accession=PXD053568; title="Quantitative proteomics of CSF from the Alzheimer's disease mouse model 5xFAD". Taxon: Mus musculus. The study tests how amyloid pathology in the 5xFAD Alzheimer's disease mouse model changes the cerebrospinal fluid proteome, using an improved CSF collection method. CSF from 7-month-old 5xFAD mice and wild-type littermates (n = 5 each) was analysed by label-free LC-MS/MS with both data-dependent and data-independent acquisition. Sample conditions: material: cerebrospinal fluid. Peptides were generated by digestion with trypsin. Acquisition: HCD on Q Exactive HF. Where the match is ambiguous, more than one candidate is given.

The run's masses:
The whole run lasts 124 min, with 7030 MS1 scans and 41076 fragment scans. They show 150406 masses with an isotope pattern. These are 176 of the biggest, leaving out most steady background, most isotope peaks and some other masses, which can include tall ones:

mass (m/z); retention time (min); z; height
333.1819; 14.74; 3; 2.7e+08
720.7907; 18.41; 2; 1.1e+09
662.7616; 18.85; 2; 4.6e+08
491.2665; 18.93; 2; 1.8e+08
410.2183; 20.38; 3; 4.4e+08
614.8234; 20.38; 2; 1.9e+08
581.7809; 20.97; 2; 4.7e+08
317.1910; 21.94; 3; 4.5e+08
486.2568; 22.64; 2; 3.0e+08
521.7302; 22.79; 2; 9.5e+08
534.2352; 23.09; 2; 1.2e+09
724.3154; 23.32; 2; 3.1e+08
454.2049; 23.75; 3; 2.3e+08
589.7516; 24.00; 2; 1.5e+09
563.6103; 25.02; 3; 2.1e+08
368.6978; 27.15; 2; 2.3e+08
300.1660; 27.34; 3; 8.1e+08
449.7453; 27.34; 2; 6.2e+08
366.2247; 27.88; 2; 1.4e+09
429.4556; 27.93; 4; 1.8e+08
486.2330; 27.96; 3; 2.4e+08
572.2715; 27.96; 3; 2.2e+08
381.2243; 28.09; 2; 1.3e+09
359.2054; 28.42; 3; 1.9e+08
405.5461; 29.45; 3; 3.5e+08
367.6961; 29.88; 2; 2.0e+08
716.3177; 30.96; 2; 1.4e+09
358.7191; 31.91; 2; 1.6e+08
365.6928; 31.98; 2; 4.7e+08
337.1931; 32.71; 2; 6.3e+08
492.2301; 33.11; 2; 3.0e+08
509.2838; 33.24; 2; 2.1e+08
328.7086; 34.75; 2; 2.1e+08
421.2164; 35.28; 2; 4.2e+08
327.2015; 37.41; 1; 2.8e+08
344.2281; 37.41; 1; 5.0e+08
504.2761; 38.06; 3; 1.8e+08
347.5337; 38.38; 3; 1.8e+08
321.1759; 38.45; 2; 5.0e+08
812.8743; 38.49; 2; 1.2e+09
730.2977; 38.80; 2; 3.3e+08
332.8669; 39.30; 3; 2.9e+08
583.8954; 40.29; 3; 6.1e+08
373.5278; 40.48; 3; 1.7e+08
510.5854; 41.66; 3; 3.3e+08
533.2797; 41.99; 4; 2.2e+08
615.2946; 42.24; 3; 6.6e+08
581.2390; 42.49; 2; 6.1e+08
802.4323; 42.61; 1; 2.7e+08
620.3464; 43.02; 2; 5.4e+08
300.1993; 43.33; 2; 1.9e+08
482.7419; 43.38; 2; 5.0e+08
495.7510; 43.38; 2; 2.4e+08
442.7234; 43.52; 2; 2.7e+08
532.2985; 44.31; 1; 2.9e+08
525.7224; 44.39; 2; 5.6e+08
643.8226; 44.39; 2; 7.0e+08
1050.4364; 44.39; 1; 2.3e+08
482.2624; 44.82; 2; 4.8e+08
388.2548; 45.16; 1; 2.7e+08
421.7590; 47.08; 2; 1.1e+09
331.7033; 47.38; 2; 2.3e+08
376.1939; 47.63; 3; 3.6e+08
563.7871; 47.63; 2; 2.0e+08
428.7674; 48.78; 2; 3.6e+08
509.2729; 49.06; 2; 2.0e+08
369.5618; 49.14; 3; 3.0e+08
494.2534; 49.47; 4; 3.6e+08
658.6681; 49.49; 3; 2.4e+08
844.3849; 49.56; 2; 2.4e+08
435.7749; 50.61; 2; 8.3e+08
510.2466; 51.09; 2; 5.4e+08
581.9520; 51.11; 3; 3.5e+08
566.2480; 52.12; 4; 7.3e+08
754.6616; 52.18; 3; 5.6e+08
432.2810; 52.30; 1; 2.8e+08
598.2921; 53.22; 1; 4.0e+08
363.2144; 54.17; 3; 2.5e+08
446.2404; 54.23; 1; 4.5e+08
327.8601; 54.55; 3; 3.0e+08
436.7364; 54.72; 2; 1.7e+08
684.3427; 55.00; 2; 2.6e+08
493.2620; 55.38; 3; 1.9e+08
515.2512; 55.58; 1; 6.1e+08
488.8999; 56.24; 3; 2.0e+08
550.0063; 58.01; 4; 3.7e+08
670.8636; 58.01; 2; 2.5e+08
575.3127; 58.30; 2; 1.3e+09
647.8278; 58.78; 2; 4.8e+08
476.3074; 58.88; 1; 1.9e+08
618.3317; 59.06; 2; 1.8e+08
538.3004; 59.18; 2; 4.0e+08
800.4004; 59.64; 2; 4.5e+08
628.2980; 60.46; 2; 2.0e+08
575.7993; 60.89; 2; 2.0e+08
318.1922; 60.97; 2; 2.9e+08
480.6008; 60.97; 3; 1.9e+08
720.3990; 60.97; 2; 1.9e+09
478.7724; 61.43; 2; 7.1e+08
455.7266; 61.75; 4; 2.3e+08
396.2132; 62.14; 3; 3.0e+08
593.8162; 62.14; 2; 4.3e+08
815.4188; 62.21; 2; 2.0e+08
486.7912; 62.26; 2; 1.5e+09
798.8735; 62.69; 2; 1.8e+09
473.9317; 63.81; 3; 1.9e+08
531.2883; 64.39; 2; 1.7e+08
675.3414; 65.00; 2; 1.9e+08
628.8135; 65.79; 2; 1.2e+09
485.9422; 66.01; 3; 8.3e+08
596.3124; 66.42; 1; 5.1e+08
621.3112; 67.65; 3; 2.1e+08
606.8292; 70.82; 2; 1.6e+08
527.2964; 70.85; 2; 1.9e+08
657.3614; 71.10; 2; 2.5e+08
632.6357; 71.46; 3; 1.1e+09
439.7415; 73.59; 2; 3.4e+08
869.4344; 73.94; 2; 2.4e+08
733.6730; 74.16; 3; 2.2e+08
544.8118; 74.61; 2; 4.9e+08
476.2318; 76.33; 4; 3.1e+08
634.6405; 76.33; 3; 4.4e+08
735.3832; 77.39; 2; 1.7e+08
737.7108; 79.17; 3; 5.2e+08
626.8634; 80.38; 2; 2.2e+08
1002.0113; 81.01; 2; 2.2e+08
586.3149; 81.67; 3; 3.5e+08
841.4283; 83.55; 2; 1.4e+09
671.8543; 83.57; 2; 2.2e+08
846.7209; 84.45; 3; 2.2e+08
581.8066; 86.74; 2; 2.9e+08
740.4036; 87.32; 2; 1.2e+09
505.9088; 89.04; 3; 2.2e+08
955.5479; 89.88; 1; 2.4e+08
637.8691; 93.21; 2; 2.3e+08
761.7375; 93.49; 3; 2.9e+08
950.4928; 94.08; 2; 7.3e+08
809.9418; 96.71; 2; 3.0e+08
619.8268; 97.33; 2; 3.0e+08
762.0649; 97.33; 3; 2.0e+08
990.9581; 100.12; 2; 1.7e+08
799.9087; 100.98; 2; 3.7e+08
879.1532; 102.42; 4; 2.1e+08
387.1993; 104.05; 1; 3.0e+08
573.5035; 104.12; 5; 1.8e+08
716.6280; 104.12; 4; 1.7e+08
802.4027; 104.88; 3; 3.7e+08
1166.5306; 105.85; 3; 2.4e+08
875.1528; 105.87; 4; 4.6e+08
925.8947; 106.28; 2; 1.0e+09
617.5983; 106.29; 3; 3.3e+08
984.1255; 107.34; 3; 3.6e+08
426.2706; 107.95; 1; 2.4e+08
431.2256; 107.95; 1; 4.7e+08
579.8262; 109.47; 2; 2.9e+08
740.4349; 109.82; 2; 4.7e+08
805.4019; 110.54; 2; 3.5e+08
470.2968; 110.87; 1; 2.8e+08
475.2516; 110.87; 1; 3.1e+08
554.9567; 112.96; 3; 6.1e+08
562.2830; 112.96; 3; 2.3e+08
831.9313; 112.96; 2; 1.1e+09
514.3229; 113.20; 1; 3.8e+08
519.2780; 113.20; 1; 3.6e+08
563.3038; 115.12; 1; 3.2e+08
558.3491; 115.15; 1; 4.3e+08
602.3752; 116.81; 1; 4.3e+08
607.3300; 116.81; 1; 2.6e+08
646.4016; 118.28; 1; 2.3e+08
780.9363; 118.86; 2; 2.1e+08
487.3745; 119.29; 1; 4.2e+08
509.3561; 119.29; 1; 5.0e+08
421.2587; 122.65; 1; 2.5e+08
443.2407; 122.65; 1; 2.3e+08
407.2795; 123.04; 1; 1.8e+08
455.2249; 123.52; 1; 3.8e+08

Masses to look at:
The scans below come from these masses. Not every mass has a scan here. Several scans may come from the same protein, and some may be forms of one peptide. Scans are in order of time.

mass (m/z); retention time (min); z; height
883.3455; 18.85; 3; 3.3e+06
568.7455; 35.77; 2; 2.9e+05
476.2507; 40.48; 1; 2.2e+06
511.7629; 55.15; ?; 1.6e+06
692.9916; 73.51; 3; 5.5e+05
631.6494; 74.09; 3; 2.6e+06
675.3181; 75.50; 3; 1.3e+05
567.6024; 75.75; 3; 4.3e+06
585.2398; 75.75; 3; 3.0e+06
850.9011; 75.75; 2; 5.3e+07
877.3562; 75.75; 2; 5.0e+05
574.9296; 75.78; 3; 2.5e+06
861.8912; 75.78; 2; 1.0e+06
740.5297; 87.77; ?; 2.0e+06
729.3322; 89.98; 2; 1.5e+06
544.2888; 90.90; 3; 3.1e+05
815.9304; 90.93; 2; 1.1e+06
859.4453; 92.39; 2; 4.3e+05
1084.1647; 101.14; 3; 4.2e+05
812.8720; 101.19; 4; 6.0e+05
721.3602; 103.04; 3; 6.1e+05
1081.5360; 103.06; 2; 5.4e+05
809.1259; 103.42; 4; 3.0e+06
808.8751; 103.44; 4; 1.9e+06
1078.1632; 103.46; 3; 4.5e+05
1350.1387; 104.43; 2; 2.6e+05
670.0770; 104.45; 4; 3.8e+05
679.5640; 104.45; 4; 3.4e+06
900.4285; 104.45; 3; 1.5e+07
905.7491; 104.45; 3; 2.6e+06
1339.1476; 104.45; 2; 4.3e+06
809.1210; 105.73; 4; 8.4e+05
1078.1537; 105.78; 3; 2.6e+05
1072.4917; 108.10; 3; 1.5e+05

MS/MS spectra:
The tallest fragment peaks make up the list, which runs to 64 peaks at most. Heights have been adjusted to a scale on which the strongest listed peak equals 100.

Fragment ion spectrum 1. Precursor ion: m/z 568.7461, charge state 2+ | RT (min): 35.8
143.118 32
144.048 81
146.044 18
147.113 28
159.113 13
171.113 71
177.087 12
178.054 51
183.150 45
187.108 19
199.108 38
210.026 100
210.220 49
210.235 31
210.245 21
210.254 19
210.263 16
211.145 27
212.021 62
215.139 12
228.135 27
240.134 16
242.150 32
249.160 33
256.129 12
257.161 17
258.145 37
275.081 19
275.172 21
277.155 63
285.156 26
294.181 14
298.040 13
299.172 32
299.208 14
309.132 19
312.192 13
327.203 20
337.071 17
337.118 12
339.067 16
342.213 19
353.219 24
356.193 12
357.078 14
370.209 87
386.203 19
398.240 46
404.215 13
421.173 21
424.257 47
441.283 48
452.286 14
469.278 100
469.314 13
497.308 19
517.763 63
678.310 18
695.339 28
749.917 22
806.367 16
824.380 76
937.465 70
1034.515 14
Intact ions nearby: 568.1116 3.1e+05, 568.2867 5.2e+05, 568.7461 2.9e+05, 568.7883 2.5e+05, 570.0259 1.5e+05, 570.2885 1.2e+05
Likeliest peptide: AVNAC[+57.0215]GINC[+57.0215]SA, probability 75%; alternatively something unlisted, probability 25%
Annotation:
a2: 143.118
b2: 171.113
y2: 177.087
a3: 257.161
b3: 285.156
y3: 337.118
b4: 356.193

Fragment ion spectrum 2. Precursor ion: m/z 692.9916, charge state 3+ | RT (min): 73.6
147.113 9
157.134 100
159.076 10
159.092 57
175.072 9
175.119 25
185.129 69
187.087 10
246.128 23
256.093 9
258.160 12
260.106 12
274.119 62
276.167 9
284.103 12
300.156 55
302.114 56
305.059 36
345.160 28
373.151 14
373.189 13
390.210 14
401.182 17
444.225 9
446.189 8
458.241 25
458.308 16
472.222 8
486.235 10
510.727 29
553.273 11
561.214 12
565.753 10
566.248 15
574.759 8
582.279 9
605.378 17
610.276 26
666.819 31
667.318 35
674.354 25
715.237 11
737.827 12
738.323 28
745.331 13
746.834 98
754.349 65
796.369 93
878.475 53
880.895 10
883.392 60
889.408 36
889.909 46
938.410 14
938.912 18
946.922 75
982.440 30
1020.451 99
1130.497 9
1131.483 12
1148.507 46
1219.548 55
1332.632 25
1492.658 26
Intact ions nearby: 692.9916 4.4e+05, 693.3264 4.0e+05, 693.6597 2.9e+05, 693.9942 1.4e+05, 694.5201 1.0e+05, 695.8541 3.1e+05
Likeliest peptide: LADWVC[+57.0215]LAQHESNYNTR, probability 99%
Annotation:
a2: 157.134
W immonium: 159.092
y1: 175.119
b2: 185.129
internal VC[+57.0215]: 260.106
internal DW-CO: 274.119
y2: 276.167
b3: 300.156
internal DW: 302.114
internal C[+57.0215]LA: 345.160
internal ADW: 373.151
internal VC[+57.0215]L: 373.189
y3: 390.210
internal DWV: 401.182
internal VC[+57.0215]LA: 444.225
internal WVC[+57.0215]: 446.189
a4: 458.241
internal ADWV: 472.222
b4: 486.235
y8++: 510.727
y4: 553.273
internal DWVC[+57.0215]: 561.214
y9-H2O++: 565.753
y9-NH3++: 566.248
y9++: 574.759
y10++: 610.276
y11++: 666.819
y5: 667.318
y12-H2O++: 737.827
y12-NH3++: 738.323
b6: 745.331
y12++: 746.834
y6: 754.349
y13++: 796.369
y14-NH3++: 880.895
y7: 883.392
y14++: 889.408
y14++ iso1: 889.909
y15-NH3++: 938.410
y15-NH3++ iso1: 938.912
y15++: 946.922
y16++: 982.440
y8: 1020.451
y9-H2O: 1130.497
y9-NH3: 1131.483
y9: 1148.507
y10: 1219.548
y11: 1332.632
y12: 1492.658

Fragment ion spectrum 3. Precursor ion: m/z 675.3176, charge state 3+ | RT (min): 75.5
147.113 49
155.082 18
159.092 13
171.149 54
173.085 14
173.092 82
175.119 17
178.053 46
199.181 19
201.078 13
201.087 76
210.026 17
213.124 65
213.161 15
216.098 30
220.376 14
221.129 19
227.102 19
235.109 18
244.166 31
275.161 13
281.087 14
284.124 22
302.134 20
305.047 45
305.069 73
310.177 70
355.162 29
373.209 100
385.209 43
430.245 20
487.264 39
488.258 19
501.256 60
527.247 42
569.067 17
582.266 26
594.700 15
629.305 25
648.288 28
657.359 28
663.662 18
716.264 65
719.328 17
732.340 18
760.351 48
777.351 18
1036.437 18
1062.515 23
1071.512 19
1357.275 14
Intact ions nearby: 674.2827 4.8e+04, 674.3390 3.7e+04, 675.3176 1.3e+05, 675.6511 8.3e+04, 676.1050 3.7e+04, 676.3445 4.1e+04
Likeliest peptide: unassigned

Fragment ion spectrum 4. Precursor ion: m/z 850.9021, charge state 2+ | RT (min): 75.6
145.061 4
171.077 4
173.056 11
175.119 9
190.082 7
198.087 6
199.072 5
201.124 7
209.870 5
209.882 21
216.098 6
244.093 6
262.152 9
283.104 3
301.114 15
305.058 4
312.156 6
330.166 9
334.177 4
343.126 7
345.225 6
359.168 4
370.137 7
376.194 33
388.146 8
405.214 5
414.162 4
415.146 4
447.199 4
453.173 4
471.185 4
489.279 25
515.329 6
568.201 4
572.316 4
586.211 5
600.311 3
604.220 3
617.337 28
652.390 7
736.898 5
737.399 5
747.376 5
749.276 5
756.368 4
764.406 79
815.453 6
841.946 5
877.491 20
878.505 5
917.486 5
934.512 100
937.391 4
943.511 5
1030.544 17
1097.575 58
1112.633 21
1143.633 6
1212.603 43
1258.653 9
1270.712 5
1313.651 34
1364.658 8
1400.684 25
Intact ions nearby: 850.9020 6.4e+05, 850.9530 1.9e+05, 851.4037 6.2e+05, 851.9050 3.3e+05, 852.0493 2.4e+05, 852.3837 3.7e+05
Likeliest peptide: GDQSTDYGIFQINSR, probability 99%
Annotation:
a2: 145.061
b2: 173.056
y1: 175.119
internal QS-H2O: 198.087
internal QS: 216.098
internal DQ: 244.093
y2: 262.152
b3-H2O: 283.104
b3: 301.114
internal YGI: 334.177
y3-NH3: 359.168
b4-H2O: 370.137
y3: 376.194
b4: 388.146
b5-H2O: 471.185
y4: 489.279
b6-H2O: 586.211
y5-NH3: 600.311
b6: 604.220
y5: 617.337
y6-NH3: 747.376
b7-H2O: 749.276
y13-NH3++: 756.368
y6: 764.406
y7: 877.491
y8-NH3: 917.486
y8: 934.512
b9: 937.391
y9: 1097.575
y10: 1212.603
y11: 1313.651
y12: 1400.684
Probably co-isolated: EVTLDLSQYHAVAVR, charge 2, m/z 850.96; its peaks: b3 330.166, y3 345.225, y5 515.329, y6 652.390, y7 815.453, y8 943.511, y9 1030.544, y10 1143.633, y11 1258.653

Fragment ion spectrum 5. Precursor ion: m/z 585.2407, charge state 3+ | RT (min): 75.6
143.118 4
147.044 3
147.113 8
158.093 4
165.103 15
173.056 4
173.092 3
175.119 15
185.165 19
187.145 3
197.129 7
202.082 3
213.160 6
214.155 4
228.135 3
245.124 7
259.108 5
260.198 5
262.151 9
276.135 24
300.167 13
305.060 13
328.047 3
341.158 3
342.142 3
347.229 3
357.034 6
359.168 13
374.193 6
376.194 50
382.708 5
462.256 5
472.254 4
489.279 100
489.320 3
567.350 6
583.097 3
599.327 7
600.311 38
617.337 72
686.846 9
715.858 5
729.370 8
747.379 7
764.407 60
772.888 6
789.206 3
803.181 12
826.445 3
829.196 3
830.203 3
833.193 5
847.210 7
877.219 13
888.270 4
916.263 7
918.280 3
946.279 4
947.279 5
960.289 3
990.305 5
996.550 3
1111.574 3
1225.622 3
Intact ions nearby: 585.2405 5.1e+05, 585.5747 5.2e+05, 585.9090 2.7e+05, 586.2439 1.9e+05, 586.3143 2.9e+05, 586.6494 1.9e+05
Against scan 4, this peptide measures about 52.91 Da heavier. Recurring here: scan 4's b2, y1, y2, y3, y4, y5 and y6. Moved by the same mass: that scan's b9 to 990.305.
Likeliest peptide: GDQSTDYGIFQINSR + an iron(III) ion in place of three protons (+52.911 Da) (site open), probability 90%
Annotation:
y1-NH3: 158.093
b2: 173.056
y1: 175.119
internal NS: 202.082
internal IN: 228.135
y2-NH3: 245.124
y2: 262.151
internal FQ: 276.135
y5-H2O++: 300.167
y3-NH3: 359.168
y6-NH3++: 374.193
y3: 376.194
y6++: 382.708
y4-NH3: 472.254
y4: 489.279
y5-H2O: 599.327
y5-NH3: 600.311
y5: 617.337
y6-NH3: 747.379
y6: 764.407
b8: 877.219
b9: 990.305

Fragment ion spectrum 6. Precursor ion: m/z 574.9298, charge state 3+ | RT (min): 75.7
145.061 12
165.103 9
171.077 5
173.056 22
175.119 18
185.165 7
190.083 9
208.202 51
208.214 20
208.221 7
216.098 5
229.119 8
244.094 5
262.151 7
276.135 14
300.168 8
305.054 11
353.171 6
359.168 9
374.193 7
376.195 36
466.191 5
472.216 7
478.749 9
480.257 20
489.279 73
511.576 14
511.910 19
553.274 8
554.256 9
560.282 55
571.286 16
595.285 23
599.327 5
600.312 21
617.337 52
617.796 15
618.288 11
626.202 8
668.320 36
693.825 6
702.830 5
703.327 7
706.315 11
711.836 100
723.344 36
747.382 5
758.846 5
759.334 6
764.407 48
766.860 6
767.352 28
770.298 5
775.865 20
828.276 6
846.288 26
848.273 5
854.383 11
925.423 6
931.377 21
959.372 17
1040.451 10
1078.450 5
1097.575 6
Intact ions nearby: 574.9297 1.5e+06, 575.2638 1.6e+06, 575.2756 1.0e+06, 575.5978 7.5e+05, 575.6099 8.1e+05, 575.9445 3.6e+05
Relative to scan 4, this peptide measures about 21.98 Da heavier. Shared peaks include that scan's b2, y1, y2, y3, y4, y5, y6 and y9. Moved by the same mass: scan 4's b6 to 626.202, b9 to 959.372.
Likeliest peptide: GDQSTDYGIFQINSR + a sodium ion in place of a proton (+21.982 Da) (site open), probability 90%
Annotation:
a2: 145.061
b2: 173.056
y1: 175.119
internal QS: 216.098
internal DQ: 244.094
y2: 262.151
internal FQ: 276.135
y5-H2O++: 300.168
y3-NH3: 359.168
y6-NH3++: 374.193
y3: 376.195
y4: 489.279
y5-H2O: 599.327
y5-NH3: 600.312
y5: 617.337
y10++: 617.796
b6: 626.202
y11++: 668.320
y12-H2O++: 702.830
y12-NH3++: 703.327
y12++: 711.836
y6-NH3: 747.382
y6: 764.407
y13-H2O++: 766.860
y13-NH3++: 767.352
y13++: 775.865
b8-H2O: 828.276
b8: 846.288
a9: 931.377
b9: 959.372
y9: 1097.575

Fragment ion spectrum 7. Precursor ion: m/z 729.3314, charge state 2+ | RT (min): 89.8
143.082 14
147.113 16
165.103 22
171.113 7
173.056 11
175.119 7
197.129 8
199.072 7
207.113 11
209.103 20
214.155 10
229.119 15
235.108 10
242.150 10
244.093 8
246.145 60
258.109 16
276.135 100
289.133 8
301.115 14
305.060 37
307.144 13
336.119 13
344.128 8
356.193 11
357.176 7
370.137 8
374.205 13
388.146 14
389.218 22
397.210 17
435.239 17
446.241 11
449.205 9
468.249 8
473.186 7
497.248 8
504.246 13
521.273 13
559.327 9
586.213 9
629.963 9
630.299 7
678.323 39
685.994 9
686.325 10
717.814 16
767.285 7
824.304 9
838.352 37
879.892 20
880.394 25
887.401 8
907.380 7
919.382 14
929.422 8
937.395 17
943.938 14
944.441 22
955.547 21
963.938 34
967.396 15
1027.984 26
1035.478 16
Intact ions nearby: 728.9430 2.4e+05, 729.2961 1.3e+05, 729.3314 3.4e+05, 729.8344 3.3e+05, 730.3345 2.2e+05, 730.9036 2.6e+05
Against scan 4, this peptide measures about 243.14 Da lighter. Shared peaks include scan 4's b2, b3, b4 and b9. Moved by the same mass: scan 4's y5 to 374.205 (y3 here), y6 to 521.273 (y4 here).
Likeliest peptide: GDQSTDYGIFQIN, probability 99%
Annotation:
b2: 173.056
y2-NH3: 229.119
y2: 246.145
b3: 301.115
internal DYG: 336.119
y3-H2O: 356.193
y3-NH3: 357.176
b4-H2O: 370.137
y3: 374.205
b4: 388.146
internal IFQ: 389.218
internal GIFQ: 446.241
internal DYGI: 449.205
y4-NH3: 504.246
y4: 521.273
b6-H2O: 586.213
b7: 767.285
b8: 824.304
b9-H2O: 919.382
b9: 937.395

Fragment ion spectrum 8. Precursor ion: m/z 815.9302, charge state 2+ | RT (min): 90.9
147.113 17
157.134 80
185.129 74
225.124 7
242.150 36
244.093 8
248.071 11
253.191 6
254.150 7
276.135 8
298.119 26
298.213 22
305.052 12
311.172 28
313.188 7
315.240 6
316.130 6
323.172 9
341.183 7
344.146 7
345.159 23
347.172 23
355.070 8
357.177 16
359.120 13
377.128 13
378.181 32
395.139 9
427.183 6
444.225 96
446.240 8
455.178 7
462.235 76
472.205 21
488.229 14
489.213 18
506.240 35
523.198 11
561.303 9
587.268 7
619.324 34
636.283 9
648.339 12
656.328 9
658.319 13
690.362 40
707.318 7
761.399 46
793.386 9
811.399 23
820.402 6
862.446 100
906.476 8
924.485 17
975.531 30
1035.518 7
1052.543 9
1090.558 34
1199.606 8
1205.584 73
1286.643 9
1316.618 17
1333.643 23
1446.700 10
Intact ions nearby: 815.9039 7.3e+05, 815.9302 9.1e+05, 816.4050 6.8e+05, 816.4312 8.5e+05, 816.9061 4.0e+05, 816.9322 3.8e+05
Likeliest peptide: ALLQDDITAAIQC[+57.0215]AK, probability 99%
Annotation:
y1: 147.113
a2: 157.134
b2: 185.129
internal LQ: 242.150
internal QD: 244.093
b3: 298.213
internal AIQ: 313.188
internal DDI: 344.146
internal LQD: 357.177
internal QDD: 359.120
y3: 378.181
internal LQDD: 472.205
y4-H2O: 488.229
y4-NH3: 489.213
y4: 506.240
y5: 619.324
b6: 656.328
y12-H2O++: 658.319
y6: 690.362
y7: 761.399
y8: 862.446
y9: 975.531
y10: 1090.558
y11: 1205.584
y12-NH3: 1316.618
y12: 1333.643

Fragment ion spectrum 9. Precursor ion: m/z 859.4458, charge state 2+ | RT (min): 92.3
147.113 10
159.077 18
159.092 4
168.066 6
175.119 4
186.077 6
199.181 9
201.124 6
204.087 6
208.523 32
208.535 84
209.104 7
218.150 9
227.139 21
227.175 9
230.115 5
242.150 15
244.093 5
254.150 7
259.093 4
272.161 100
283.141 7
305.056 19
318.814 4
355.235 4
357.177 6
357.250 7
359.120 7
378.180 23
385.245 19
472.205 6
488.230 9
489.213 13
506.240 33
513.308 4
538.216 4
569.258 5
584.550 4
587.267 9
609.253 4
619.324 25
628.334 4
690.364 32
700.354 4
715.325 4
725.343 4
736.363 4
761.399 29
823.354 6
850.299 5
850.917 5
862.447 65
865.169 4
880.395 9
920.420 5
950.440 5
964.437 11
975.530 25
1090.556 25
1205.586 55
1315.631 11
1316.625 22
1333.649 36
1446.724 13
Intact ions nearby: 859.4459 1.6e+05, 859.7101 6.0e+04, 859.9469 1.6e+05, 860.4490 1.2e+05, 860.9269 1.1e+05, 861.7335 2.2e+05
Relative to scan 8, this peptide measures about 87.03 Da heavier. Recurring here: scan 8's y5, y6, y7, y8, y9, y10, y11 and y12. Shifted by that mass: scan 8's b2 to 272.161 (b3 here), b3 to 385.245 (b4 here).
Likeliest peptide: SALLQDDITAAIQC[+57.0215]AK, probability 99%
Annotation:
y1: 147.113
b2: 159.077
internal LL-CO: 199.181
y2-NH3: 201.124
y2: 218.150
internal LL: 227.175
internal LQ: 242.150
internal QD: 244.093
b3-H2O: 254.150
b3: 272.161
internal LLQ: 355.235
internal LQD: 357.177
a4: 357.250
internal QDD: 359.120
y3: 378.180
b4: 385.245
internal LQDD: 472.205
y4-H2O: 488.230
y4-NH3: 489.213
y4: 506.240
b5: 513.308
y5: 619.324
b6: 628.334
y6: 690.364
b7-H2O: 725.343
y7: 761.399
y8: 862.447
y9: 975.530
y10: 1090.556
y11: 1205.586
y12-H2O: 1315.631
y12-NH3: 1316.625
y12: 1333.649
y13: 1446.724

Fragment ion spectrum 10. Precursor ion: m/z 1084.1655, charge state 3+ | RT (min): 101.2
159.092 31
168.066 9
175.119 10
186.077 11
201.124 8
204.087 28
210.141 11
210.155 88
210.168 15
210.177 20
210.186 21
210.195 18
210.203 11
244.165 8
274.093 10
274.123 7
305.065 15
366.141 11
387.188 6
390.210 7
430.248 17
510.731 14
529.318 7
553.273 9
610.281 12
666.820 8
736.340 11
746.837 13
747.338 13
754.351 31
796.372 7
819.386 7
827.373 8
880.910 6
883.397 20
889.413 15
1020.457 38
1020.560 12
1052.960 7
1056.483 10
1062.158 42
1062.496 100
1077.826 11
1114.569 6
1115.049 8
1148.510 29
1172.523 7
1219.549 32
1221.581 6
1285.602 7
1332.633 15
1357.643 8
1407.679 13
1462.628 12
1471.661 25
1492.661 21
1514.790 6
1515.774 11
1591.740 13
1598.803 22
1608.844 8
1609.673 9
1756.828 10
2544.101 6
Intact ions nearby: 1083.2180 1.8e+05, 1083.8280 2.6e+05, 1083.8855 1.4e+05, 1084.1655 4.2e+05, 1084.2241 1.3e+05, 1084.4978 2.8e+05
Likeliest peptide: RNGM[+15.9949]AGYYGVSLADWVC[+57.0215]LAQHESNYNTR via the M+2 peak, probability 99%
Annotation:
W immonium: 159.092
y1: 175.119
internal SLAD: 387.188
y3: 390.210
y8++: 510.731
y4: 553.273
y10++: 610.281
y11++: 666.820
b14++: 736.340
y12++: 746.837
y12++ iso1: 747.338
y6: 754.351
y13++: 796.372
y14-NH3++: 880.910
y7: 883.397
y14++: 889.413
y8: 1020.457
parent-CH4SO+++: 1062.158
parent-CH4SO+++ iso1: 1062.496
parent-NH3+++: 1077.826
y9: 1148.510
b11: 1172.523
y10: 1219.549
b12: 1285.602
y11: 1332.633
b14-CH4SO: 1407.679
b14: 1471.661
y12: 1492.661
y13: 1591.740
b16: 1756.828

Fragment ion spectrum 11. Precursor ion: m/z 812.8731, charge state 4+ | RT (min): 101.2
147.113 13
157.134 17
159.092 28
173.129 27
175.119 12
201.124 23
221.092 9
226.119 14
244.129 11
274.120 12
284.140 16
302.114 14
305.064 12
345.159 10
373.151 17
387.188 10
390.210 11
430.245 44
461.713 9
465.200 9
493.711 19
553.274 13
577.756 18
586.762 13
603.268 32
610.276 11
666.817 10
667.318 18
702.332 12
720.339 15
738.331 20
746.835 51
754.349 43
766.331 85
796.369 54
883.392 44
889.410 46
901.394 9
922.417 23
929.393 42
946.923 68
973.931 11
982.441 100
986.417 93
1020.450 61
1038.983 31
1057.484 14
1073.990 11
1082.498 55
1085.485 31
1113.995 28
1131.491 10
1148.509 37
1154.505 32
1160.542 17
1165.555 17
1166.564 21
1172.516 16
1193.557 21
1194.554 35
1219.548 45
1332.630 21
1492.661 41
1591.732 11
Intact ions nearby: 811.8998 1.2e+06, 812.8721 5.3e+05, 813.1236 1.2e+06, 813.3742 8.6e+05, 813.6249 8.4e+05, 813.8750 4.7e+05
Relative to scan 2, this peptide measures about 1171.51 Da heavier. Recurring here: that scan's y11, y11++, y12, y12++, y13++, y14++, y15++ and y16++.
Likeliest peptide: RNGM[+15.9949]AGYYGVSLADWVC[+57.0215]LAQHESNYNTR, probability 99%
Annotation:
W immonium: 159.092
internal SL-CO: 173.129
y1: 175.119
internal SL: 201.124
internal GY: 221.092
internal GVS-H2O: 226.119
internal GVS: 244.129
internal C[+57.0215]L: 274.120
internal DW: 302.114
internal C[+57.0215]LA: 345.159
internal ADW: 373.151
internal SLAD: 387.188
y3: 390.210
b8++: 465.200
b9++: 493.711
y4: 553.274
b11-H2O++: 577.756
b11++: 586.762
b6: 603.268
y10++: 610.276
y11++: 666.817
y5: 667.318
b7-CH4SO: 702.332
a7: 738.331
y12++: 746.835
y6: 754.349
b7: 766.331
y13++: 796.369
y7: 883.392
y14++: 889.410
a8: 901.394
b9-CH4SO: 922.417
b8: 929.393
y15++: 946.923
y16-NH3++: 973.931
y16++: 982.441
b9: 986.417
y8: 1020.450
y17++: 1038.983
a10: 1057.484
y18-NH3++: 1073.990
y18++: 1082.498
b10: 1085.485
y9-NH3: 1131.491
y9: 1148.509
b11-H2O: 1154.505
y20++: 1160.542
b11: 1172.516
y10: 1219.548
y11: 1332.630
y12: 1492.661
y13: 1591.732

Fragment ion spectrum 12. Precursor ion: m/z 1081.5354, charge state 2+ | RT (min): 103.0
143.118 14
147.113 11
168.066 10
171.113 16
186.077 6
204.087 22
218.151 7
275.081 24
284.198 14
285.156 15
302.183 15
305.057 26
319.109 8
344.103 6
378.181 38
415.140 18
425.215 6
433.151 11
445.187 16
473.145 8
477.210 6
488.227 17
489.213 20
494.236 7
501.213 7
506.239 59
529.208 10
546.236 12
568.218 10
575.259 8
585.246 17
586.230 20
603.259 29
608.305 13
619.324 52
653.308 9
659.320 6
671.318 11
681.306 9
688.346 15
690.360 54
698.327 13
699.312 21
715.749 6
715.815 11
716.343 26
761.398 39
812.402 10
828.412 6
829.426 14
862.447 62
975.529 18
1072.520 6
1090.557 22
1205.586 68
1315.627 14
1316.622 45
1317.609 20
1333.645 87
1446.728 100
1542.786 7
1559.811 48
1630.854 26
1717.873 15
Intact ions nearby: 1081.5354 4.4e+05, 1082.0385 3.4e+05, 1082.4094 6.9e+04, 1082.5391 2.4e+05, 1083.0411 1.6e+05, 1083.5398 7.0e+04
Compared with scan 9, the neutral mass is about 444.18 Da heavier. Recurring here: that scan's y6, y7, y8, y9, y10, y11, y12 and y13. Moved by the same mass: scan 9's b2 to 603.259 (b6 here), b3 to 716.343 (b7 here), b4 to 829.426 (b8 here), b6 to 1072.520 (b10 here).
Likeliest peptide: GINC[+57.0215]SALLQDDITAAIQC[+57.0215]AK, probability 99%
Annotation:
a2: 143.118
y1: 147.113
b2: 171.113
y2: 218.151
internal NC[+57.0215]: 275.081
b3: 285.156
internal C[+57.0215]SA: 319.109
y3: 378.181
internal NC[+57.0215]SA: 433.151
b4: 445.187
y4-H2O: 488.227
y4-NH3: 489.213
y4: 506.239
a6: 575.259
b6-H2O: 585.246
b6-NH3: 586.230
b6: 603.259
y5: 619.324
a7: 688.346
y6: 690.360
b7-H2O: 698.327
b7-NH3: 699.312
b7: 716.343
y7: 761.398
b8-NH3: 812.402
b8: 829.426
y8: 862.447
y9: 975.529
b10: 1072.520
y10: 1090.557
y11: 1205.586
y12-H2O: 1315.627
y12-NH3: 1316.622
y12: 1333.645
y13: 1446.728
y14-NH3: 1542.786
y14: 1559.811
y15: 1630.854
y16: 1717.873

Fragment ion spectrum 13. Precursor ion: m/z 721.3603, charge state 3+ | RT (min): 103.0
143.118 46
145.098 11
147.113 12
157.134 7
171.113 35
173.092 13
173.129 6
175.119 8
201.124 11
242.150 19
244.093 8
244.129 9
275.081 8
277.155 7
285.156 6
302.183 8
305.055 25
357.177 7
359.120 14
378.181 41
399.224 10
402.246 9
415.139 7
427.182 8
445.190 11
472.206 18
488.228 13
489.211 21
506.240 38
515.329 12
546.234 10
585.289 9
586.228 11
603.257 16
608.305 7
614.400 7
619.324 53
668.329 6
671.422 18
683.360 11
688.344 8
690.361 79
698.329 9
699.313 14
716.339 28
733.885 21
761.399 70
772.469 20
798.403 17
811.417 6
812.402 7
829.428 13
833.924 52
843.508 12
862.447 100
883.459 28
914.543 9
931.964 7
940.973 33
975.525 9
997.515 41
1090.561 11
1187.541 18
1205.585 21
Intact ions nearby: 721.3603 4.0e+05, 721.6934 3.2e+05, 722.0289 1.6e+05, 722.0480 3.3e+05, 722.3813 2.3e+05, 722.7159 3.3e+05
Same neutral mass as scan 12, in a different charge state and at about the same time. The peaks in common include scan 12's y4, y5, y6, y7, y8, y9, y10 and y11.
Likeliest peptide: GINC[+57.0215]SALLQDDITAAIQC[+57.0215]AK, probability 99%
Annotation:
a2: 143.118
internal TA-CO: 145.098
y1: 147.113
b2: 171.113
internal TA: 173.092
y2-NH3: 201.124
internal LQ: 242.150
internal QD: 244.093
internal TAA: 244.129
internal NC[+57.0215]: 275.081
b3: 285.156
internal LQD: 357.177
internal QDD: 359.120
y3: 378.181
b4: 445.190
internal LQDD: 472.206
y4-H2O: 488.228
y4-NH3: 489.211
y4: 506.240
b6-NH3: 586.228
b6: 603.257
y5: 619.324
a7: 688.344
y6: 690.361
b7-H2O: 698.329
b7-NH3: 699.313
b7: 716.339
y7: 761.399
b8-H2O: 811.417
b8-NH3: 812.402
b8: 829.428
y8: 862.447
y9: 975.525
y10: 1090.561
b11: 1187.541
y11: 1205.585

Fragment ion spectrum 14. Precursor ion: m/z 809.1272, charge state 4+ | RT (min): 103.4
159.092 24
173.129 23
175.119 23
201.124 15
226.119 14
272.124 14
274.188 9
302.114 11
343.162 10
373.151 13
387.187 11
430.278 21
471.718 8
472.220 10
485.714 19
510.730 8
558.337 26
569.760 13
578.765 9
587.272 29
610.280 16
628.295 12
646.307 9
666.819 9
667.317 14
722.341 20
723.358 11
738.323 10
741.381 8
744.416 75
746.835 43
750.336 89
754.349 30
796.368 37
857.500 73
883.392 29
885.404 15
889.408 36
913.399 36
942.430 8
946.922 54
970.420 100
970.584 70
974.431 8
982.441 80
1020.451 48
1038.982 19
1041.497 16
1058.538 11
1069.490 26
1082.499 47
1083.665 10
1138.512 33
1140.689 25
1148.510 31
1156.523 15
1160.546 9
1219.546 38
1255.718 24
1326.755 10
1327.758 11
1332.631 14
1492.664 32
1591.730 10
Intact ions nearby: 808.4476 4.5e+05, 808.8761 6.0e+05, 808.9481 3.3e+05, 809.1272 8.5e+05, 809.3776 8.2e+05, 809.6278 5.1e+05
Likeliest peptide: RNGMAGYYGVSLADWVC[+57.0215]LAQHESNYNTR via the M+1 peak, probability 99%
Annotation:
W immonium: 159.092
internal SL-CO: 173.129
y1: 175.119
internal SL: 201.124
internal DW: 302.114
internal ADW: 373.151
internal SLAD: 387.187
internal ADWV: 472.220
b9++: 485.714
y8++: 510.730
b11-H2O++: 569.760
b11++: 578.765
b6: 587.272
y10++: 610.280
y11++: 666.819
y5: 667.317
a7: 722.341
y12-NH3++: 738.323
y12++: 746.835
b7: 750.336
y6: 754.349
y13++: 796.368
y7: 883.392
a8: 885.404
y14++: 889.408
b8: 913.399
a9: 942.430
y15++: 946.922
b9: 970.420
y16++: 982.441
y8: 1020.451
y17++: 1038.982
a10: 1041.497
b10: 1069.490
y18++: 1082.499
b11-H2O: 1138.512
y9: 1148.510
b11: 1156.523
y20++: 1160.546
y10: 1219.546
y11: 1332.631
y12: 1492.664
y13: 1591.730

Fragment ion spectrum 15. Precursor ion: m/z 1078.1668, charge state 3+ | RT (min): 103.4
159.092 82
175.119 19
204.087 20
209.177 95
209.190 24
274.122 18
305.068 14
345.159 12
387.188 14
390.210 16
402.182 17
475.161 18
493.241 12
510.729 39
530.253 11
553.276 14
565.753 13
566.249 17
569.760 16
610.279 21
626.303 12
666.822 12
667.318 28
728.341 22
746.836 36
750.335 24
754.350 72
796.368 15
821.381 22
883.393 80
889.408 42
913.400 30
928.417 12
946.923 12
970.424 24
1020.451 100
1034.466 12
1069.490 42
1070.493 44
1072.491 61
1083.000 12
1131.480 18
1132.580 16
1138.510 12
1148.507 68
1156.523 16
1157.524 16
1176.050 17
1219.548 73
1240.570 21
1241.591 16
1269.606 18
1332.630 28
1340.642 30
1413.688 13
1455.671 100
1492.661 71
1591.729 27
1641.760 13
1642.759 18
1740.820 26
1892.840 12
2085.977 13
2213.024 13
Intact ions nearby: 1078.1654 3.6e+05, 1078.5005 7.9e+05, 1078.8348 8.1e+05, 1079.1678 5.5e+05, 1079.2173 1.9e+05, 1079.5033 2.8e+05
Compared with scan 11, the neutral mass is about 15.98 Da lighter. Shared peaks include scan 11's y11, y11++, y12, y12++, y13, y13++, y14++ and y15++. Shifted by that mass: scan 11's b7 to 750.335, b8 to 913.400, b9 to 970.424, b10 to 1069.490, b11 to 1156.523.
Likeliest peptide: RNGMAGYYGVSLADWVC[+57.0215]LAQHESNYNTR, probability 99%
Annotation:
W immonium: 159.092
y1: 175.119
internal C[+57.0215]L: 274.122
internal C[+57.0215]LA: 345.159
internal SLAD: 387.188
y3: 390.210
y8++: 510.729
b5: 530.253
y4: 553.276
y9-H2O++: 565.753
y9-NH3++: 566.249
b11-H2O++: 569.760
y10++: 610.279
b12-H2O++: 626.303
y11++: 666.822
y5: 667.318
b14++: 728.341
y12++: 746.836
b7: 750.335
y6: 754.350
y13++: 796.368
b15++: 821.381
y7: 883.393
y14++: 889.408
b8: 913.400
y15++: 946.923
b9: 970.424
y8: 1020.451
b10: 1069.490
b10 iso1: 1070.493
parent-NH3+++: 1072.491
y9-NH3: 1131.480
b11-H2O: 1138.510
y9: 1148.507
b11: 1156.523
b11 iso1: 1157.524
y10: 1219.548
b12: 1269.606
y11: 1332.630
b13: 1340.642
b14: 1455.671
y12: 1492.661
y13: 1591.729
b15: 1641.760
b15 iso1: 1642.759
b16: 1740.820
y15: 1892.840
b20: 2213.024

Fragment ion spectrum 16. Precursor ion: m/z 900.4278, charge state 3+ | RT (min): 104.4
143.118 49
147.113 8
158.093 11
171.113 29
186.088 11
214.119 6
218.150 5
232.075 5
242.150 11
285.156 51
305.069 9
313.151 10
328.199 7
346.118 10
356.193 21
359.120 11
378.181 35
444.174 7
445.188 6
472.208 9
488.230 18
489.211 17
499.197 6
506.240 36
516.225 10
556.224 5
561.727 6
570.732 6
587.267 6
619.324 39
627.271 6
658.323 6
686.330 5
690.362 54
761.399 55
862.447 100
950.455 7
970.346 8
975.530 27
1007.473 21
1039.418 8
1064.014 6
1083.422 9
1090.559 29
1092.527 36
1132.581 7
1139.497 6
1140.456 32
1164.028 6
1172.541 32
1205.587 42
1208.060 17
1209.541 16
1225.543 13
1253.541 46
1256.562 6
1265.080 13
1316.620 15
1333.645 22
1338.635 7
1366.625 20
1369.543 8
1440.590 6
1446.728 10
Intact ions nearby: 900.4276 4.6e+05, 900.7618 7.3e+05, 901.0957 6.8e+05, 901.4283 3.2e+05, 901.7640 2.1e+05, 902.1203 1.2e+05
Likeliest peptide: none found

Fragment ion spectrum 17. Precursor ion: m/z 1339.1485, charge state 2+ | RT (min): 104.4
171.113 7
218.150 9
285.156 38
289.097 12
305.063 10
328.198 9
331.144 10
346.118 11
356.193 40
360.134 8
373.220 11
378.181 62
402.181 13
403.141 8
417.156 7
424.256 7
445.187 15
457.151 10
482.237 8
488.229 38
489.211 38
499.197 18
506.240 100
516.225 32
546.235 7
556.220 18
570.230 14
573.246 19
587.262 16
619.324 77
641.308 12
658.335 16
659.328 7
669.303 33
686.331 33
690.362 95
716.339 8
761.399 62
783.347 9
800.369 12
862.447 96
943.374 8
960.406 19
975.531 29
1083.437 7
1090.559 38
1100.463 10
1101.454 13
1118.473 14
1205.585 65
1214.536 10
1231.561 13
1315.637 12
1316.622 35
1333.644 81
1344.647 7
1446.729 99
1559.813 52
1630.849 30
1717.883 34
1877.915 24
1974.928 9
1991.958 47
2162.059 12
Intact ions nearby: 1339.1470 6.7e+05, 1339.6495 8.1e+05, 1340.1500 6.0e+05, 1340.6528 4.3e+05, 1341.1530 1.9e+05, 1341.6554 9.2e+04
Compared with scan 13, this peptide measures about 515.22 Da heavier. Shared peaks include that scan's y4, y5, y6, y7, y8, y9, y10 and y11. Shifted by that mass: scan 13's b2 to 686.331 (b7 here), b3 to 800.369 (b8 here), b4 to 960.406 (b9 here), b6 to 1118.473 (b11 here), b7 to 1231.561 (b12 here).
Likeliest peptide: AVNAC[+57.0215]GINC[+57.0215]SALLQDDITAAIQC[+57.0215]AK, probability 99%
Annotation:
b2: 171.113
y2: 218.150
b3: 285.156
internal QC[+57.0215]: 289.097
a4: 328.198
internal C[+57.0215]GI: 331.144
internal NAC[+57.0215]: 346.118
b4: 356.193
internal QC[+57.0215]A: 360.134
y3: 378.181
internal IQC[+57.0215]: 402.181
internal NAC[+57.0215]G: 403.141
internal VNAC[+57.0215]: 445.187
y4-H2O: 488.229
y4-NH3: 489.211
b5-NH3: 499.197
y4: 506.240
b5: 516.225
b6-NH3: 556.220
b6: 573.246
y5: 619.324
a7: 658.335
b7-NH3: 669.303
b7: 686.331
y6: 690.362
y7: 761.399
b8-NH3: 783.347
b8: 800.369
y8: 862.447
b9-NH3: 943.374
b9: 960.406
y9: 975.531
y10: 1090.559
b11-H2O: 1100.463
b11-NH3: 1101.454
b11: 1118.473
y11: 1205.585
b12-NH3: 1214.536
b12: 1231.561
y12-H2O: 1315.637
y12-NH3: 1316.622
y12: 1333.644
b13: 1344.647
y13: 1446.729
y14: 1559.813
y15: 1630.849
y16: 1717.883
y17: 1877.915
y18-NH3: 1974.928
y18: 1991.958
y20: 2162.059

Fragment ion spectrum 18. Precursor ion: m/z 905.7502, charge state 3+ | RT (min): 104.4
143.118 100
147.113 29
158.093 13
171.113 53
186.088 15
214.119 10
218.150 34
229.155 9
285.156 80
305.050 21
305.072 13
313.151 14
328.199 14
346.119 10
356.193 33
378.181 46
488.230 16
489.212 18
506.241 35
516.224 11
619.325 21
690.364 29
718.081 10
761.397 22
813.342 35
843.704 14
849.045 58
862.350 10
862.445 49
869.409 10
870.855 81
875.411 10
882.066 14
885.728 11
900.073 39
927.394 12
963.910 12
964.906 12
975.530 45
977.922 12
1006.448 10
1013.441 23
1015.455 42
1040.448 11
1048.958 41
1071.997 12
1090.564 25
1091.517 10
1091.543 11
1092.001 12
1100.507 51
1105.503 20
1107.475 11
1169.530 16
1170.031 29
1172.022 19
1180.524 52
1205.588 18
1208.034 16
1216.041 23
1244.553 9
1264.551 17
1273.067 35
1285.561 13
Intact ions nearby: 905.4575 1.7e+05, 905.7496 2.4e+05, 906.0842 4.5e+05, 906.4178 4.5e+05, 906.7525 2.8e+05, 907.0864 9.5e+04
Compared with scan 17, this peptide measures about 37.95 Da heavier. Recurring here: scan 17's y3, y4, y5, y6, y7, y8, y9 and y10.
Likeliest peptide: AVNAC[+57.0215]GINC[+57.0215]SALLQDDITAAIQC[+57.0215]AK + a potassium ion in place of a proton (+37.956 Da) (site open), probability 90%
Annotation:
a2: 143.118
y1: 147.113
internal NA-CO: 158.093
b2: 171.113
internal NA: 186.088
internal VN: 214.119
y2: 218.150
b3: 285.156
a4: 328.199
internal NAC[+57.0215]: 346.119
b4: 356.193
y3: 378.181
y4-H2O: 488.230
y4-NH3: 489.212
y4: 506.241
b5: 516.224
y5: 619.325
y6: 690.364
y7: 761.397
y23+++: 849.045
y8: 862.445
y16-H2O++: 869.409
y24+++: 882.066
parent-NH3+++: 900.073
y9: 975.530
y18-H2O++: 1006.448
y18++: 1015.455
y19++: 1071.997
y10: 1090.564
y20-H2O++: 1091.517
y20-NH3++: 1092.001
y20++: 1100.507
y21-NH3++: 1172.022
y21++: 1180.524
y22++: 1216.041
y23-NH3++: 1264.551
y23++: 1273.067

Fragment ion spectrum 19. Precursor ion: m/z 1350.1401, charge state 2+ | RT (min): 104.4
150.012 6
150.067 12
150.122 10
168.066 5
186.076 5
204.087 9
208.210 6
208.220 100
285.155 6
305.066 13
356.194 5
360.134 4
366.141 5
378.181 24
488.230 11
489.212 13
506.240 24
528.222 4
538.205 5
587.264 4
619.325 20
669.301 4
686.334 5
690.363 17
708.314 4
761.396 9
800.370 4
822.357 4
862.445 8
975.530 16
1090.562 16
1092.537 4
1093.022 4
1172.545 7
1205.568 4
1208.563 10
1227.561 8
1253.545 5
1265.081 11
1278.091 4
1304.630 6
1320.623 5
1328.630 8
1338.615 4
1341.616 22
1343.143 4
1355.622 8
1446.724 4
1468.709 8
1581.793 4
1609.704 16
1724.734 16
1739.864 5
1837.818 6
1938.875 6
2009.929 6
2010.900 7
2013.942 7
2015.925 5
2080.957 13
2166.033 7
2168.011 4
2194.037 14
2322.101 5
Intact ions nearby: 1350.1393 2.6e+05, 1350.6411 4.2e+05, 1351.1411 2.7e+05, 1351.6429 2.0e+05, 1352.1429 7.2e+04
Against scan 17, the neutral mass is about 21.98 Da heavier. Shared peaks include scan 17's y3, y4, y5, y6, y7, y8, y9 and y10. Moved by the same mass: that scan's y11 to 1227.561, y12 to 1355.622, y13 to 1468.709, y14 to 1581.793, y16 to 1739.864.
Likeliest peptide: AVNAC[+57.0215]GINC[+57.0215]SALLQDDITAAIQC[+57.0215]AK, carrying a sodium ion in place of a proton (+21.982 Da) at an undetermined site, probability 90%
Annotation:
b3: 285.155
b4: 356.194
internal QC[+57.0215]A: 360.134
y3: 378.181
y4-H2O: 488.230
y4-NH3: 489.212
y4: 506.240
y5: 619.325
b7-NH3: 669.301
b7: 686.334
y6: 690.363
y7: 761.396
b8: 800.370
y8: 862.445
y9: 975.530
y10: 1090.562
y20++: 1092.537
y21++: 1172.545
y11: 1227.561
y23++: 1265.081
y12-NH3: 1338.615
parent-NH3++: 1341.616
y12: 1355.622
y13: 1468.709
y14: 1581.793
b15: 1609.704
b16: 1724.734
y16: 1739.864
b17: 1837.818
b18: 1938.875
b19: 2009.929
y18: 2013.942
b20: 2080.957
y20-H2O: 2166.033
b21: 2194.037
b22: 2322.101

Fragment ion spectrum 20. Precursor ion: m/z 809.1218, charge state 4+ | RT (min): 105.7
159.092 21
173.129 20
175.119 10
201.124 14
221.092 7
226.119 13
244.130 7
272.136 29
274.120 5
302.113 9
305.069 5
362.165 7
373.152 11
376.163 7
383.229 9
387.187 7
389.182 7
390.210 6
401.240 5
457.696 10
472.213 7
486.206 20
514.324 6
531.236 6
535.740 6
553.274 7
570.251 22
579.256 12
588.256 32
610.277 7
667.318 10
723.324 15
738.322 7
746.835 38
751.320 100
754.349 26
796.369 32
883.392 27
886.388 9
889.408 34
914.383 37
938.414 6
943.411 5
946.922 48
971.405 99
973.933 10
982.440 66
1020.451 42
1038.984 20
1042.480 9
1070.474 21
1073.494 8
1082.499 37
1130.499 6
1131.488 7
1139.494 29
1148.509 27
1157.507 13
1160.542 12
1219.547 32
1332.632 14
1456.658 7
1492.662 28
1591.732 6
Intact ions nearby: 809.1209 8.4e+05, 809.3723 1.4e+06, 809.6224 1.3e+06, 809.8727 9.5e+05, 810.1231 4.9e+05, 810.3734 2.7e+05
Relative to scan 15, this peptide measures about 0.98 Da heavier. Shared peaks include scan 15's y10++, y11, y12, y12++, y13, y13++, y14++ and y15++. Shifted by that mass: scan 15's b5 to 531.236, b7 to 751.320, b8 to 914.383, b9 to 971.405, b10 to 1070.474.
Likeliest peptide: RN[+0.9840]GMAGYYGVSLADWVC[+57.0215]LAQHESNYNTR, probability 98%
Annotation:
W immonium: 159.092
internal SL-CO: 173.129
y1: 175.119
internal SL: 201.124
internal GY: 221.092
internal GVS-H2O: 226.119
internal GVS: 244.130
b2: 272.136
internal DW-CO: 274.120
internal DW: 302.113
internal ADW: 373.152
b7++: 376.163
internal SLAD: 387.187
y3: 390.210
b8++: 457.696
b9++: 486.206
b5: 531.236
b10++: 535.740
y4: 553.274
b6-H2O: 570.251
b11++: 579.256
b6: 588.256
y10++: 610.277
y5: 667.318
a7: 723.324
y12-NH3++: 738.322
y12++: 746.835
b7: 751.320
y6: 754.349
y13++: 796.369
y7: 883.392
a8: 886.388
y14++: 889.408
b8: 914.383
y15-NH3++: 938.414
a9: 943.411
y15++: 946.922
b9: 971.405
y16-NH3++: 973.933
y16++: 982.440
y8: 1020.451
y17++: 1038.984
a10: 1042.480
b10: 1070.474
y18-H2O++: 1073.494
y18++: 1082.499
y9-H2O: 1130.499
y9-NH3: 1131.488
b11-H2O: 1139.494
y9: 1148.509
b11: 1157.507
y20++: 1160.542
y10: 1219.547
y11: 1332.632
b14: 1456.658
y12: 1492.662
y13: 1591.732

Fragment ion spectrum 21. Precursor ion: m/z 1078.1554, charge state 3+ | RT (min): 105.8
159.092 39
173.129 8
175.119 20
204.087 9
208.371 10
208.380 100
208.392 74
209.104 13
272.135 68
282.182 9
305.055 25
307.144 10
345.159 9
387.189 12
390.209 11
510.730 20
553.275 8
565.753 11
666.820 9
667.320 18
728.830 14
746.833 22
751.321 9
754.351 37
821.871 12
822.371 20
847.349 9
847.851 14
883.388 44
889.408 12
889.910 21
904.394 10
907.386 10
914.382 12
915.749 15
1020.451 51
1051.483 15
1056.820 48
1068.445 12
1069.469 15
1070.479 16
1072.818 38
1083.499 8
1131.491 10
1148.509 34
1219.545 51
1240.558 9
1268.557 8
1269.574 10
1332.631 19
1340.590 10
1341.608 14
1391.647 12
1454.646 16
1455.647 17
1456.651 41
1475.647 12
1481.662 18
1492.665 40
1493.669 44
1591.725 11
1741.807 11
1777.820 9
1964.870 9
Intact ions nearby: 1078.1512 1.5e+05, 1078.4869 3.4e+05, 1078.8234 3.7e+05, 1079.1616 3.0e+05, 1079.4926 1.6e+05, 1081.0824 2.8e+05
The same precursor as scan 15, but 2 min later. The peaks in common include scan 15's y9, y10, y11, y11++, y12, y12++, y13 and y14++.
Likeliest peptide: RNGMAGYYGVSLADWVC[+57.0215]LAQHESNYNTR, probability 90%
Annotation:
W immonium: 159.092
y1: 175.119
internal C[+57.0215]LA: 345.159
internal SLAD: 387.189
y3: 390.209
y8++: 510.730
y4: 553.275
y9-H2O++: 565.753
y11++: 666.820
y5: 667.320
y12++: 746.833
y6: 754.351
y7: 883.388
y14++: 889.408
y14++ iso1: 889.910
y8: 1020.451
b10-H2O: 1051.483
y9-NH3: 1131.491
y9: 1148.509
y10: 1219.545
y11: 1332.631
b24++: 1340.590
b14: 1455.647
y12-NH3: 1475.647
y26++: 1481.662
y12: 1492.665
y12 iso1: 1493.669
y13: 1591.725
y14: 1777.820

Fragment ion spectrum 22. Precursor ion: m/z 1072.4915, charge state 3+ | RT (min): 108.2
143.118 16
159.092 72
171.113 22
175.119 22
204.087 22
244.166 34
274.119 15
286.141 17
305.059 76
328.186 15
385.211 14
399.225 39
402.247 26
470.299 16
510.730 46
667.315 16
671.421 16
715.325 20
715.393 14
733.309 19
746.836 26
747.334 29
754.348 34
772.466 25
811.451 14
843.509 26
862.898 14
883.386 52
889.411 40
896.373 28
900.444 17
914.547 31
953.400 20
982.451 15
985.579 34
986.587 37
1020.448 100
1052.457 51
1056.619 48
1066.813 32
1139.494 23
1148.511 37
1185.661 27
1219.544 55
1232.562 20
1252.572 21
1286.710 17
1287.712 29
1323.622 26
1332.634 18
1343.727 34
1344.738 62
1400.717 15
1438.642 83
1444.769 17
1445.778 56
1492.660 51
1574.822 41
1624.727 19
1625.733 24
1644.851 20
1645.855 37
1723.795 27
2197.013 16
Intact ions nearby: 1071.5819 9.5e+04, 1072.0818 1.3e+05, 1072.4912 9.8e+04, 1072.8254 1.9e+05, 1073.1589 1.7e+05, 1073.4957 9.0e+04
Compared with scan 21, this peptide measures about 16.99 Da lighter. Recurring here: scan 21's y8, y8++, y9, y10, y11, y12, y12++ and y14++. Shifted by that mass: that scan's b14 to 1438.642.
Likeliest peptide: RN[-17.0265]GMAGYYGVSLADWVC[+57.0215]LAQHESNYNTR, probability 65%; alternatively something unlisted, probability 35%
Annotation:
W immonium: 159.092
y1: 175.119
y8++: 510.730
y5: 667.315
b7: 733.309
y12++: 746.836
y12++ iso1: 747.334
y6: 754.348
y7: 883.386
y14++: 889.411
b8: 896.373
b9: 953.400
y16++: 982.451
y8: 1020.448
b10: 1052.457
parent-NH3+++: 1066.813
b11: 1139.494
y9: 1148.511
y10: 1219.544
b12: 1252.572
b13: 1323.622
y11: 1332.634
b14: 1438.642
y12: 1492.660
b15: 1624.727
b15 iso1: 1625.733
b16: 1723.795

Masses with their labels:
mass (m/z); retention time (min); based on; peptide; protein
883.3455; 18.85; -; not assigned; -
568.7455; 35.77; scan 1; AVNAC[+57.0215]GINC[+57.0215]SA (uncertain); Lyz2, if the peptide is right
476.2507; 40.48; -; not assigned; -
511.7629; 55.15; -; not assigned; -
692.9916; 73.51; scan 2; LADWVC[+57.0215]LAQHESNYNTR; Lyz2 (or a close relative)
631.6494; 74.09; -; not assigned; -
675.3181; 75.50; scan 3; not assigned; -
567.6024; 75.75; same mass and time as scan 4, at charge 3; GDQSTDYGIFQINSR; Lyz2
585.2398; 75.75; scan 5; GDQSTDYGIFQINSR plus an iron(III) ion in place of three protons (+52.911 Da), site not determined; Lyz2
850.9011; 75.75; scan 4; GDQSTDYGIFQINSR; Lyz2
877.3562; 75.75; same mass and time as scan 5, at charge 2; GDQSTDYGIFQINSR with an iron(III) ion in place of three protons (+52.911 Da) (unlocalised); Lyz2
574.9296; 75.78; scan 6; GDQSTDYGIFQINSR + a sodium ion in place of a proton (+21.982 Da) (site open); Lyz2
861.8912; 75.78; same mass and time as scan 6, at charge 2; GDQSTDYGIFQINSR with a sodium ion in place of a proton (+21.982 Da) (unlocalised); Lyz2
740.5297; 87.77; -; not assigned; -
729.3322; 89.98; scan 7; GDQSTDYGIFQIN; Lyz2
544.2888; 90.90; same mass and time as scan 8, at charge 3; ALLQDDITAAIQC[+57.0215]AK; Lyz2 (or a close relative)
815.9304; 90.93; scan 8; ALLQDDITAAIQC[+57.0215]AK; Lyz2 (or a close relative)
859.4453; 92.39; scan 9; SALLQDDITAAIQC[+57.0215]AK; Lyz2 (or a close relative)
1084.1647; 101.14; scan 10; RNGM[+15.9949]AGYYGVSLADWVC[+57.0215]LAQHESNYNTR via the M+2 peak; Lyz2
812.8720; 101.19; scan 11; RNGM[+15.9949]AGYYGVSLADWVC[+57.0215]LAQHESNYNTR; Lyz2
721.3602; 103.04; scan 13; GINC[+57.0215]SALLQDDITAAIQC[+57.0215]AK; Lyz2 (or a close relative)
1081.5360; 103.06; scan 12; GINC[+57.0215]SALLQDDITAAIQC[+57.0215]AK; Lyz2 (or a close relative)
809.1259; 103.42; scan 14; RNGMAGYYGVSLADWVC[+57.0215]LAQHESNYNTR via the M+1 peak; Lyz2
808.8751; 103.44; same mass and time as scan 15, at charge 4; RNGMAGYYGVSLADWVC[+57.0215]LAQHESNYNTR; Lyz2
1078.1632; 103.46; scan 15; RNGMAGYYGVSLADWVC[+57.0215]LAQHESNYNTR; Lyz2
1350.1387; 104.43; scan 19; AVNAC[+57.0215]GINC[+57.0215]SALLQDDITAAIQC[+57.0215]AK plus a sodium ion in place of a proton (+21.982 Da), site not determined; Lyz2
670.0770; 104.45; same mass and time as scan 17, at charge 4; AVNAC[+57.0215]GINC[+57.0215]SALLQDDITAAIQC[+57.0215]AK; Lyz2
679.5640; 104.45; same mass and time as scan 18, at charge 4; AVNAC[+57.0215]GINC[+57.0215]SALLQDDITAAIQC[+57.0215]AK and a potassium ion in place of a proton (+37.956 Da), position not fixed by the fragments; Lyz2
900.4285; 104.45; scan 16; not assigned; -
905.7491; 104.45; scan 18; AVNAC[+57.0215]GINC[+57.0215]SALLQDDITAAIQC[+57.0215]AK + a potassium ion in place of a proton (+37.956 Da) (site open); Lyz2
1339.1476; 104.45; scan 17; AVNAC[+57.0215]GINC[+57.0215]SALLQDDITAAIQC[+57.0215]AK; Lyz2
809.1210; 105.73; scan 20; RN[+0.9840]GMAGYYGVSLADWVC[+57.0215]LAQHESNYNTR; Lyz2
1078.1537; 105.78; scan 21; RNGMAGYYGVSLADWVC[+57.0215]LAQHESNYNTR; Lyz2
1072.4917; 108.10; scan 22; RN[-17.0265]GMAGYYGVSLADWVC[+57.0215]LAQHESNYNTR (uncertain); Lyz2, if the peptide is right

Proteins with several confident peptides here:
- Scans 2, 4, 5, 6, 7, 8, 9, 10, 11, 12, 13, 14, 15, 17, 18, 19, 20 and 21: 8 peptides of Lysozyme C-2 (Lyz2, P08905). These scans cover residues 32-59, 66-80 and 91-115 of its 148 residues. 4 of the peptides could also come from a close relative. Scans 1 and 22 may belong here too.